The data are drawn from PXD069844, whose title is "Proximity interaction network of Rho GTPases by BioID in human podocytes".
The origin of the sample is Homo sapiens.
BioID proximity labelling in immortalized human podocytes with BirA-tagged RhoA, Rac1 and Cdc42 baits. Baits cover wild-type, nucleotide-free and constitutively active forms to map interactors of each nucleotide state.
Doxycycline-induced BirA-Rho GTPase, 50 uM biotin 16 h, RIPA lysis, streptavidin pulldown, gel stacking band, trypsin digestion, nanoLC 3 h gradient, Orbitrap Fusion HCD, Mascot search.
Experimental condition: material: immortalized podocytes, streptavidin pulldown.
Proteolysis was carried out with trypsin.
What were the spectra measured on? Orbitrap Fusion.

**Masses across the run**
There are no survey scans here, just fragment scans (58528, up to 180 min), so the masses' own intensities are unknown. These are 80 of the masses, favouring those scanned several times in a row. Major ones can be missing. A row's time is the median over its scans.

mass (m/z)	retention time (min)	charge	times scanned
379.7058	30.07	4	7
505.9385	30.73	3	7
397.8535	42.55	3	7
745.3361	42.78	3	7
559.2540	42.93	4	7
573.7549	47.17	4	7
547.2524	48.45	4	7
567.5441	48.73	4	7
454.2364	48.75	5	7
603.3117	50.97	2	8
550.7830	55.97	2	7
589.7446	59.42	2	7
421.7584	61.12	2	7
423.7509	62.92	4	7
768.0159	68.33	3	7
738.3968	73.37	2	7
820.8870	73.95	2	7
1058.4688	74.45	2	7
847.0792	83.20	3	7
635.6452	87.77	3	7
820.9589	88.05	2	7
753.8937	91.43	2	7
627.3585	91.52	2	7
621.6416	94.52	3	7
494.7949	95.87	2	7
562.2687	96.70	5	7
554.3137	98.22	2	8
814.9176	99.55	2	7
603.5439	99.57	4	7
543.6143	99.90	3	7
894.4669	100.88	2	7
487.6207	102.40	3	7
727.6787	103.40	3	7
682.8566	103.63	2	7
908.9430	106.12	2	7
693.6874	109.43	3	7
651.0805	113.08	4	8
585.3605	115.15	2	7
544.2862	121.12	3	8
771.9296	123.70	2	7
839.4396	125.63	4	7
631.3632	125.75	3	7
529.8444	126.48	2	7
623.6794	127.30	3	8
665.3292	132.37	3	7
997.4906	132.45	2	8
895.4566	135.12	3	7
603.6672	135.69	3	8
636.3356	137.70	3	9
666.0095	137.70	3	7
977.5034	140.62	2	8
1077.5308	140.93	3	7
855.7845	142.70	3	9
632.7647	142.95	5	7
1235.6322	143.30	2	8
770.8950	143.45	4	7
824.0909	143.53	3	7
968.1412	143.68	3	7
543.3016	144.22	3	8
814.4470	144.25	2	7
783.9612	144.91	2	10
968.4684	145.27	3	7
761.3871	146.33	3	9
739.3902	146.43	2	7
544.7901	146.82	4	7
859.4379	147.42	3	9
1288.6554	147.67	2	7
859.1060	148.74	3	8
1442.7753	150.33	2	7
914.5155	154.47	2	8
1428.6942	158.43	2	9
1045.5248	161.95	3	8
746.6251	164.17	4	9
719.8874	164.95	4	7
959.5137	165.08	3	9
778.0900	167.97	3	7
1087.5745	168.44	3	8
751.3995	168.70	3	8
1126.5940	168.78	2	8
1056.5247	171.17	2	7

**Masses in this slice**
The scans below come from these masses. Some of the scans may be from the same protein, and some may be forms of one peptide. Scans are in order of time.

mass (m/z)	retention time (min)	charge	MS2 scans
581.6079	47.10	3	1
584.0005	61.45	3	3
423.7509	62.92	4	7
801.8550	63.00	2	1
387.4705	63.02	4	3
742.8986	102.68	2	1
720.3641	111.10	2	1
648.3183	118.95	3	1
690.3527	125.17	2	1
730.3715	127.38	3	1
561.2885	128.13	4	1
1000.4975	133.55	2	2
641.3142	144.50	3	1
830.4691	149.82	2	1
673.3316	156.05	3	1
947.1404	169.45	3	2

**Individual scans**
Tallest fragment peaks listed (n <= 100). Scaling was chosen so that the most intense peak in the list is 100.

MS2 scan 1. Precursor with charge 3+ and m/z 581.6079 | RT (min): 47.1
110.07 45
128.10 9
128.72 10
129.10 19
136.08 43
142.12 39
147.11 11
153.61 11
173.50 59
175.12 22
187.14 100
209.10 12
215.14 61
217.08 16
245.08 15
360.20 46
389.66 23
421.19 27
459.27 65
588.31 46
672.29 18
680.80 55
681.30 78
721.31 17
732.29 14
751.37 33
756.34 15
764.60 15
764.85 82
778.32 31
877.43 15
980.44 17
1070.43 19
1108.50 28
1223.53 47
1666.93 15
Explained peaks:
ion	m/z
y1+ +R	175.12
y3+ +GQ	360.20
y4+ +V	459.27
y5+ +E	588.31
y6+ +Y	751.37
y8+ +ND	980.44
y9+ +Q	1108.50
y10+ +D	1223.53
y11++ +H	680.80
y13++ +PA	764.85
b2+ +IT	215.14
y11-NH3++	672.29
a2+	187.14
internal AH	209.10
internal PAHD	421.19
immonium H	110.07
immonium Y	136.08
y11++ isotope	681.30
Proposed peptide: ITPAHDQNDYEVGQR, 0.99
From: Valine--tRNA ligase (VARS1, P26640)

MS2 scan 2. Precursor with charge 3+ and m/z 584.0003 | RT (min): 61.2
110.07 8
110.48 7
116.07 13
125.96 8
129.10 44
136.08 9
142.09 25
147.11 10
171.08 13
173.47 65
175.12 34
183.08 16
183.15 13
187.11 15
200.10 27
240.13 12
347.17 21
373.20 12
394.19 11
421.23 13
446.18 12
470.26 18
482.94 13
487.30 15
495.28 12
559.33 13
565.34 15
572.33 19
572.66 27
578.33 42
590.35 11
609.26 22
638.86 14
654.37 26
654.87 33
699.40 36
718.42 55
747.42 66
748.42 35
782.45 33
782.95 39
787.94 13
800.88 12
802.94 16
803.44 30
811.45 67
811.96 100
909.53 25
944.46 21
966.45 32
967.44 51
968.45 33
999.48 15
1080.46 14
Explained peaks:
ion	m/z
y1+ +R	175.12
y5+	699.40
y7+ +PI	909.53
y9++ +NR	590.35
y10++ +Q	654.37
y11++ +K(cm)	747.42
y12++ +Q	811.45
b6++	421.23
b10++	638.86
y12-NH3++	802.94
b2-NH3+	240.13
p-NH3+++	578.33
y10++ isotope	654.87
y12-NH3++ isotope	803.44
y12++ isotope	811.96
Proposed peptide: KQK(cm)QNRPIPQWIR, 0.75; alternatively anything else, 0.25
From: Putative ribosomal protein eL39-like 5 (RPL39P5, Q59GN2) (or a close relative), if the peptide is right

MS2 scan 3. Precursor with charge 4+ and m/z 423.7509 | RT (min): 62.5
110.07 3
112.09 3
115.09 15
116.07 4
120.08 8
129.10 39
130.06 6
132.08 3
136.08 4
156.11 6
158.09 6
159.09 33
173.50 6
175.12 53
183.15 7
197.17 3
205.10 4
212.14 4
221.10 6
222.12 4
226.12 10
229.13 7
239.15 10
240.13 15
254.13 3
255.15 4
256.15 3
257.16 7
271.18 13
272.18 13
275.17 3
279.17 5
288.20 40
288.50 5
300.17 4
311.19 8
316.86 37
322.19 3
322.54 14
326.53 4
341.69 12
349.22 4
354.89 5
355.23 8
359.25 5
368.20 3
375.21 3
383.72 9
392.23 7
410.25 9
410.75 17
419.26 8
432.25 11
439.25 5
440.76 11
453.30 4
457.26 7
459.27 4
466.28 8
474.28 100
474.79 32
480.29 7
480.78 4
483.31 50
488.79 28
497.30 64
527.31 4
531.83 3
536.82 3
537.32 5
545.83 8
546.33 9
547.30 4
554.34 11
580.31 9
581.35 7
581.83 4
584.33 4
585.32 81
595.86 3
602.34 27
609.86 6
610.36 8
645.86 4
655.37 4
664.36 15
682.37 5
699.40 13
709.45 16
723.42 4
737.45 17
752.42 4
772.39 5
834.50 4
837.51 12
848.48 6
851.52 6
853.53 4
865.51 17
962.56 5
Explained peaks:
ion	m/z
y1+ +R	175.12
y2+ +I	288.20
y3+ +W	474.28
y4+ +Q	602.34
y5+ +P	699.40
b2+ +KQ	257.16
b6++	392.23
b7++ +P	440.76
b8++ +I	497.30
b9++ +P	545.83
b10++ +Q	609.86
y1-NH3+	158.09
y2-NH3+	271.18
y3-NH3++	229.13
y4-H2O+	584.33
y4-NH3+	585.32
y5-NH3+	682.37
y5-NH3++	341.69
y9-NH3++	581.83
y10-NH3++	645.86
b2-H2O+	239.15
b2-NH3+	240.13
b2-H2O++	120.08
b6-NH3++	383.72
b7-NH3++	432.25
b8-NH3++	488.79
b9-H2O++	536.82
b9-NH3++	537.32
internal PQ	226.12
internal WI-CO	272.18
internal WI	300.17
internal KQNR	527.31
immonium R-NH3	112.09
immonium W	159.09
b9++ isotope	546.33
b10++ isotope	610.36
Proposed peptide: KQKQNRPIPQWIR, 0.99
From: Putative ribosomal protein eL39-like 5 (RPL39P5, Q59GN2) (or a close relative)

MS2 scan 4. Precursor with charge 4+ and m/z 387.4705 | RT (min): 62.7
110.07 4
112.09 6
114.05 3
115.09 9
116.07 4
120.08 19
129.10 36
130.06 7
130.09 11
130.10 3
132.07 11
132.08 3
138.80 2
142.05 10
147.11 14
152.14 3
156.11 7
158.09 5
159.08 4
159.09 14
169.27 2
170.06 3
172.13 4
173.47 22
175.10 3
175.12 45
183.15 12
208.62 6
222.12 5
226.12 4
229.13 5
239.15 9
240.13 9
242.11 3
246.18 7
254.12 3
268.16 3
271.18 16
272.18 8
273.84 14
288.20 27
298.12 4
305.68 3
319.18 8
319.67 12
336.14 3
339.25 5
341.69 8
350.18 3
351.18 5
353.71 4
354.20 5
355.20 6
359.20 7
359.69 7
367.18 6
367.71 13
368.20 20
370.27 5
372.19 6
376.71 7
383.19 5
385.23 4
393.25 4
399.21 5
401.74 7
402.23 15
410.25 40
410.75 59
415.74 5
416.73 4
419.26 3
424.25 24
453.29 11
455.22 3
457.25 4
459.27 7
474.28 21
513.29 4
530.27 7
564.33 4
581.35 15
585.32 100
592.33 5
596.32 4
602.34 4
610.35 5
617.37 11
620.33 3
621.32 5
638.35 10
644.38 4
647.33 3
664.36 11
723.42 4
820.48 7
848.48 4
Compared with scan 3, this peptide measures about 145.12 Da lighter. Shared peaks include scan 3's y1+, y2+, y3+ and y4+. Shifted by that mass, divided by the ion's charge: scan 3's b6++ to 319.67 (b5++ here), b7++ to 368.20 (b6++ here).
Explained peaks:
ion	m/z
y1+ +R	175.12
y2+ +I	288.20
y3+ +W	474.28
y4+ +Q	602.34
b2+ +(pyro)-QK	240.13
b5+ +QNR	638.35
b5++	319.67
b6++ +P	368.20
b7+ +I	848.48
y1-NH3+	158.09
y2-NH3+	271.18
y3-NH3+	457.25
y3-NH3++	229.13
y4-NH3+	585.32
y5-NH3++	341.69
b2-H2O+	222.12
b3-H2O+	350.18
b5-H2O+	620.33
b5-NH3+	621.32
b6-H2O++	359.20
b6-NH3++	359.69
b7-H2O++	415.74
a5+	610.35
a7+	820.48
internal QNR	399.21
immonium R-NH3	112.09
immonium W	159.09
Proposed peptide: (pyro)-QKQNRPIPQWIR, 0.99
From: Putative ribosomal protein eL39-like 5 (RPL39P5, Q59GN2) (or a close relative)

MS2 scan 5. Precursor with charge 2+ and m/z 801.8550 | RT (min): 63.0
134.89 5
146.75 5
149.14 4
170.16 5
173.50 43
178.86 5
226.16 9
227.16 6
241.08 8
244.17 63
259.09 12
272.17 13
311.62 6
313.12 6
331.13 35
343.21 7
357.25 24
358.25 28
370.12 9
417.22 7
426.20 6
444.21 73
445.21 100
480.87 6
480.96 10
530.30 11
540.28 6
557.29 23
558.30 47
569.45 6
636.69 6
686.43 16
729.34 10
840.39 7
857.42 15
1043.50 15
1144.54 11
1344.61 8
Explained peaks:
ion	m/z
y2+ +PR	272.17
y3+ +A	343.21
y6+ +EQE	729.34
y7+ +Q	857.42
y8+ +W	1043.50
y9+ +T	1144.54
y11+ +EA	1344.61
b2+ +EE	259.09
y7-NH3+	840.39
b2-H2O+	241.08
b3-H2O+	370.12
Proposed peptide: EEEATWQEQEAPR, 0.99
From: [F-actin]-monooxygenase MICAL2 (MICAL2, O94851)

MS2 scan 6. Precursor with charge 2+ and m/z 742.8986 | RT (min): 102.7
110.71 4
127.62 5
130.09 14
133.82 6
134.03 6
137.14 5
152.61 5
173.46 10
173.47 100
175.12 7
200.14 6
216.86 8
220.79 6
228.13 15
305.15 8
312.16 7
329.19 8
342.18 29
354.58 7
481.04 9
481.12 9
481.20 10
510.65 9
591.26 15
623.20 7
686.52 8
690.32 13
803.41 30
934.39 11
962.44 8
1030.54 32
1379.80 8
Explained peaks:
ion	m/z
y1+ +R	175.12
y3+ +PG	329.19
y5+ +C(cm)T	591.26
y6+ +V	690.32
y7+ +L	803.41
y9+ +NI	1030.54
b2+ +IN	228.13
b3+ +N	342.18
y3-NH3+	312.16
a2+	200.14
Proposed peptide: INNINILVC(cm)TPGR, 0.99
From: Probable ATP-dependent RNA helicase DDX10 (DDX10, Q13206)

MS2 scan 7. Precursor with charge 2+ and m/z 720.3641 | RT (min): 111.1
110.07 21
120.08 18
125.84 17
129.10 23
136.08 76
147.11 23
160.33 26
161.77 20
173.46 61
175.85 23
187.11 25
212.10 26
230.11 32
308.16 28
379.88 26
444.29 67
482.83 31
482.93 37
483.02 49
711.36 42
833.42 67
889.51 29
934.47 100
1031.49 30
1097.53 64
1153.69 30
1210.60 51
Explained peaks:
ion	m/z
y4+	444.29
y7+ +C(cm)LD	833.42
y8+ +T	934.47
y9+ +Y	1097.53
y10+ +L	1210.60
b2+ +QT	230.11
b2-H2O+	212.10
p-H2O++	711.36
immonium Y	136.08
Proposed peptide: QTLYTC(cm)LDVGLR, 0.90
From: Valine--tRNA ligase (VARS1, P26640)

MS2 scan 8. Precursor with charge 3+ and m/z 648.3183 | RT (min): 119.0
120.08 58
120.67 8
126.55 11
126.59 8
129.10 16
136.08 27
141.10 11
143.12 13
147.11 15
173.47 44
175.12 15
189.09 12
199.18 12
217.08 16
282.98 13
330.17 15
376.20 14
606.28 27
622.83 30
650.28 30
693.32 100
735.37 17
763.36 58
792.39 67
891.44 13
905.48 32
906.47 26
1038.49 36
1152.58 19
Explained peaks:
ion	m/z
y1+ +R	175.12
y3+ +SN	376.20
y5+ +TE	606.28
y6+ +S	693.32
y7+ +V	792.39
y8+ +L	905.48
b5+	650.28
b6+ +I	763.36
b8+ +FQ	1038.49
a6+	735.37
internal ES	217.08
immonium F	120.08
Proposed peptide: RGQFC(cm)IFQLVSTESNR, 0.99
From: Nuclear pore complex protein Nup160 (NUP160, Q12769)

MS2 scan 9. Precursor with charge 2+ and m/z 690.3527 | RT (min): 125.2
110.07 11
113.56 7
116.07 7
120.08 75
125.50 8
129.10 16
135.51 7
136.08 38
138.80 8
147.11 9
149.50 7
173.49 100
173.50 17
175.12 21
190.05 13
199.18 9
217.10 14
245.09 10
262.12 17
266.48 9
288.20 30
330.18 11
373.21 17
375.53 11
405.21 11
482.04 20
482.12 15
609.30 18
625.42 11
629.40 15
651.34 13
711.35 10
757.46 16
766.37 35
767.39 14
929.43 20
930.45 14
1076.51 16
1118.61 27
Explained peaks:
ion	m/z
y1+ +R	175.12
y2+ +L	288.20
y5+ +ILD	629.40
y6+ +Q	757.46
b2+ +FN	262.12
b2-NH3+	245.09
immonium F	120.08
Proposed peptide: FNC(cm)SLQILDLR, 0.99
From: Protein phosphatase 1 regulatory subunit 37 (PPP1R37, O75864)

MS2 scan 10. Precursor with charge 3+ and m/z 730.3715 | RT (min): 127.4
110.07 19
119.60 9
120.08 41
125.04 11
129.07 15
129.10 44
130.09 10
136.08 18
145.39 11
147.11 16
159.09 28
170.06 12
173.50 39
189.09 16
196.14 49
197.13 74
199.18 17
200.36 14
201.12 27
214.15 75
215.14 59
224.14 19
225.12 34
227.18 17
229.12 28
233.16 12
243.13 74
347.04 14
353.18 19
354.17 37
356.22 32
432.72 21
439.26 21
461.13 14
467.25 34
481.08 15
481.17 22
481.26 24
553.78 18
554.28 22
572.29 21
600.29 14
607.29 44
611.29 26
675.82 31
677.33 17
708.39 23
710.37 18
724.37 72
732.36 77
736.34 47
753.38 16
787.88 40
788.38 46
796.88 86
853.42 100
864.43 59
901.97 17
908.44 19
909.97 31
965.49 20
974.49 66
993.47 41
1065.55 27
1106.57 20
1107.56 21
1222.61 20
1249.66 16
Explained peaks:
ion	m/z
y5+	607.29
y6+ +E	736.34
y7+ +K	864.43
y7++	432.72
y8+ +E	993.47
y9+ +L	1106.57
y9++	553.78
y10++ +D	611.29
y11++ +E	675.82
y12++ +L	732.36
y13++ +E	796.88
y14++ +L	853.42
y15++ +I	909.97
y16++ +E	974.49
y13-H2O++	787.88
y13-NH3++	788.38
y16-H2O++	965.49
b2-H2O+	224.14
b2-NH3+	225.12
b3-H2O+	353.18
b3-NH3+	354.17
b4-NH3+	467.25
b6-H2O+	708.39
b9-H2O+	1065.55
a2+	214.15
p-H2O+++	724.37
internal IL-CO	199.18
internal SL	201.12
internal IE-CO	215.14
internal IL	227.18
internal DL	229.12
internal IE	243.13
internal IEI	356.22
y9++ isotope	554.28
y9+ isotope	1107.56
Proposed peptide: QIEILELEDLEKEC(cm)SLAR, 0.99
From: Nuclear pore complex protein Nup160 (NUP160, Q12769)

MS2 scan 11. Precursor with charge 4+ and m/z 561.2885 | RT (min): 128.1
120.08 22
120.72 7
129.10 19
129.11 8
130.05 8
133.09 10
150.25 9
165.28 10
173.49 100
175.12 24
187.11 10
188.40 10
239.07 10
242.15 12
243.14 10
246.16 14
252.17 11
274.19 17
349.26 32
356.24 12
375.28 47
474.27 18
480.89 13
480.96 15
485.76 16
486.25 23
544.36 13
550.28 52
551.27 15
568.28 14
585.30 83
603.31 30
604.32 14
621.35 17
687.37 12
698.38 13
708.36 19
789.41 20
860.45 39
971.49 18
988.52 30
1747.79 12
Explained peaks:
ion	m/z
y1+ +R	175.12
y2+ +A	246.16
y4+ +DL	474.27
y5+ +E	603.31
y6+ +K(cm)	789.41
y7+ +A	860.45
y8+ +Q	988.52
y12++	708.36
b2+ +NK	243.14
b5+ +LND	585.30
b6+ +L	698.38
y8-NH3+	971.49
y8-H2O++	485.76
y8-NH3++	486.25
y9-NH3++	550.28
b5-NH3+	568.28
internal LQ	242.15
immonium R	129.11
Proposed peptide: NKLNDLEDALQQAK(cm)EDLAR, 0.75; alternatively anything else, 0.25
From: Keratin, type II cytoskeletal 1 (KRT1, P04264) (or a close relative), a common contaminant, if the peptide is right

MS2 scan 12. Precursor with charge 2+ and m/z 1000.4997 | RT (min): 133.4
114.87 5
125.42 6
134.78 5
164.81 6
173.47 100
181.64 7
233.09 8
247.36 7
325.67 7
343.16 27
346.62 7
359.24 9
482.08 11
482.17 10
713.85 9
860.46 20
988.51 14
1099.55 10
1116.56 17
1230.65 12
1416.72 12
Explained peaks:
ion	m/z
y3+ +LAR	359.24
y7+	860.46
y8+ +Q	988.51
y9+ +Q	1116.56
b3+ +LND	343.16
y9-NH3+	1099.55
Proposed peptide: LNDLEDALQQAK(cm)EDLAR, 0.35; alternatively anything else, 0.65
From: Keratin, type II cytoskeletal 1 (KRT1, P04264) (or a close relative), a common contaminant, if the peptide is right

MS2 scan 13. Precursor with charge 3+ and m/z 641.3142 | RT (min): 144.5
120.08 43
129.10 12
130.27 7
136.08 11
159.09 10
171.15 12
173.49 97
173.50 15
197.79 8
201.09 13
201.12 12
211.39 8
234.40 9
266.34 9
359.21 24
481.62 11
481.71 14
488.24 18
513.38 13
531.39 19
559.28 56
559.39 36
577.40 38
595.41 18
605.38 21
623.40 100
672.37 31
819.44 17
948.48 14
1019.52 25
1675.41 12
Explained peaks:
ion	m/z
y3+ +SPR	359.21
y4+ +E	488.24
y5+ +A	559.28
y6+ +I	672.37
y7+ +F	819.44
y8+ +E	948.48
y9+ +A	1019.52
immonium F	120.08
Proposed peptide: LTC(cm)EGAVAVAEFIAESPR with an M+1 precursor, 0.90
From: Protein phosphatase 1 regulatory subunit 37 (PPP1R37, O75864)

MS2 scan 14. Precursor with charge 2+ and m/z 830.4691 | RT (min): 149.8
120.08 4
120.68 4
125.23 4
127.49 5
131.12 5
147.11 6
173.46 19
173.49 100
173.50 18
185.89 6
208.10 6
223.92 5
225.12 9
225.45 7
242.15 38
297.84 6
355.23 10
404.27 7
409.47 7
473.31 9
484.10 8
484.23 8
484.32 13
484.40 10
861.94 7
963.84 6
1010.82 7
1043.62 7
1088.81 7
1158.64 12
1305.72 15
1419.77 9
Explained peaks:
ion	m/z
y1+ +K	147.11
y4+ +NVL	473.31
y9+	1043.62
y10+ +D	1158.64
y11+ +F	1305.72
b2+ +IQ	242.15
b3+ +L	355.23
b2-NH3+	225.12
immonium F	120.08
Proposed peptide: IQLFDTQDLINVLK, 0.90
From: FAST kinase domain-containing protein 5, mitochondrial (FASTKD5, Q7L8L6)

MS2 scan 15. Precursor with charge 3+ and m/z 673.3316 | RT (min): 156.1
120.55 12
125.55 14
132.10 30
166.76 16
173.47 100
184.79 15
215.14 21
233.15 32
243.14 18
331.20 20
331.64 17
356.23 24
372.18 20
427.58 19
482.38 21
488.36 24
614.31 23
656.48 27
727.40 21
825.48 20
Explained peaks:
ion	m/z
y1+ +L	132.10
y2+ +T	233.15
b2+ +EL	243.14
b3+ +E	372.18
b5+ +EL	614.31
a2+	215.14
Proposed peptide: ELEELLLEASQESGQETL, 0.90
From: Protein phosphatase 1 regulatory subunit 37 (PPP1R37, O75864)

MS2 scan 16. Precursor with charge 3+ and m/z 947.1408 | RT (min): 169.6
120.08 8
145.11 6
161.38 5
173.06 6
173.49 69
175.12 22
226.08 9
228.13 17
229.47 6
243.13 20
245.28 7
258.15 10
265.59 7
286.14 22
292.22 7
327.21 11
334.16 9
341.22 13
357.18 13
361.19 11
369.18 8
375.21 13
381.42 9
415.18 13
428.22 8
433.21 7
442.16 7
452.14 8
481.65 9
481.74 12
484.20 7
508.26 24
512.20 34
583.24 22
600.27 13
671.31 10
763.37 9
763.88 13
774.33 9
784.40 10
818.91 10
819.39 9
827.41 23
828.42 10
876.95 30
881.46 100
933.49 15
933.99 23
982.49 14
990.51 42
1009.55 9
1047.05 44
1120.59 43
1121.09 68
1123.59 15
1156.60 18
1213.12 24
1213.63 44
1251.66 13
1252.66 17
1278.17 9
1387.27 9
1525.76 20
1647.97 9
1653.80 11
Explained peaks:
ion	m/z
y1+ +R	175.12
y3+ +AD	361.19
y4+ +F	508.26
y5+ +Y	671.31
y6+ +L	784.40
y7+ +P	881.46
y8+ +K	1009.55
y9+ +N	1123.59
y10+ +Q	1251.66
y12+ +C(cm)I	1525.76
y13+ +Q	1653.80
y13++	827.41
y14++ +V	876.95
y15++ +L	933.49
y16++ +N	990.51
y17++ +L	1047.05
y18++ +F	1120.59
y20++ +NA	1213.12
b2+ +GD	173.06
b3+ +L	286.14
b4+ +E	415.18
b6+ +NA	600.27
b5-NH3+	512.20
b6-NH3+	583.24
a3+	258.15
internal LN	228.13
internal LE	243.13
internal NLV	327.21
internal LNL	341.22
internal LEN	357.18
internal FLN	375.21
internal LENA	428.22
immonium F	120.08
y15++ isotope	933.99
y18++ isotope	1121.09
y20++ isotope	1213.63
y10+ isotope	1252.66
Proposed peptide: GDLENAFLNLVQC(cm)IQNKPLYFADR, 0.99
From: Annexin A2 (ANXA2, P07355)

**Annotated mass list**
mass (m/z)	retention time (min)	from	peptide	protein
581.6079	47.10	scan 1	ITPAHDQNDYEVGQR	VARS1
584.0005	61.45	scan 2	KQK(cm)QNRPIPQWIR (uncertain)	RPL39P5 (or a close relative), if the peptide is right
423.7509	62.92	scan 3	KQKQNRPIPQWIR	RPL39P5 (or a close relative)
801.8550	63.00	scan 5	EEEATWQEQEAPR	MICAL2
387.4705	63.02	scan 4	(pyro)-QKQNRPIPQWIR	RPL39P5 (or a close relative)
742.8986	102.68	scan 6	INNINILVC(cm)TPGR	DDX10
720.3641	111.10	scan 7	QTLYTC(cm)LDVGLR	VARS1
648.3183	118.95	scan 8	RGQFC(cm)IFQLVSTESNR	NUP160
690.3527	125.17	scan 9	FNC(cm)SLQILDLR	PPP1R37
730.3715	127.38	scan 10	QIEILELEDLEKEC(cm)SLAR	NUP160
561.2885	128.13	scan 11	NKLNDLEDALQQAK(cm)EDLAR (uncertain)	KRT1 (or a close relative), a contaminant, if the peptide is right
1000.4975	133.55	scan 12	LNDLEDALQQAK(cm)EDLAR (only a guess)	KRT1 (or a close relative), a contaminant, if the peptide is right
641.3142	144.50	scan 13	LTC(cm)EGAVAVAEFIAESPR with an M+1 precursor	PPP1R37
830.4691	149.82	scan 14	IQLFDTQDLINVLK	FASTKD5
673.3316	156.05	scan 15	ELEELLLEASQESGQETL	PPP1R37
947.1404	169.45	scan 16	GDLENAFLNLVQC(cm)IQNKPLYFADR	ANXA2

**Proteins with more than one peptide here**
- Scans 1 and 7: 2 peptides of Valine--tRNA ligase (VARS1, P26640). These scans cover residues 592-606 and 1047-1058 of its 1264 residues.
- Scans 3 and 4: 2 peptides of Putative ribosomal protein eL39-like 5 (RPL39P5, Q59GN2). These scans cover residues 16-28 of its 51 residues. Each could also come from a close relative. Scan 2 may belong here too.
- Scans 8 and 10: 2 peptides of Nuclear pore complex protein Nup160 (NUP160, Q12769). These scans cover residues 365-380 and 1174-1191 of its 1436 residues.
- Scans 9, 13 and 15: 3 peptides of Protein phosphatase 1 regulatory subunit 37 (PPP1R37, O75864). These scans cover residues 274-284, 373-390 and 674-691 of its 691 residues.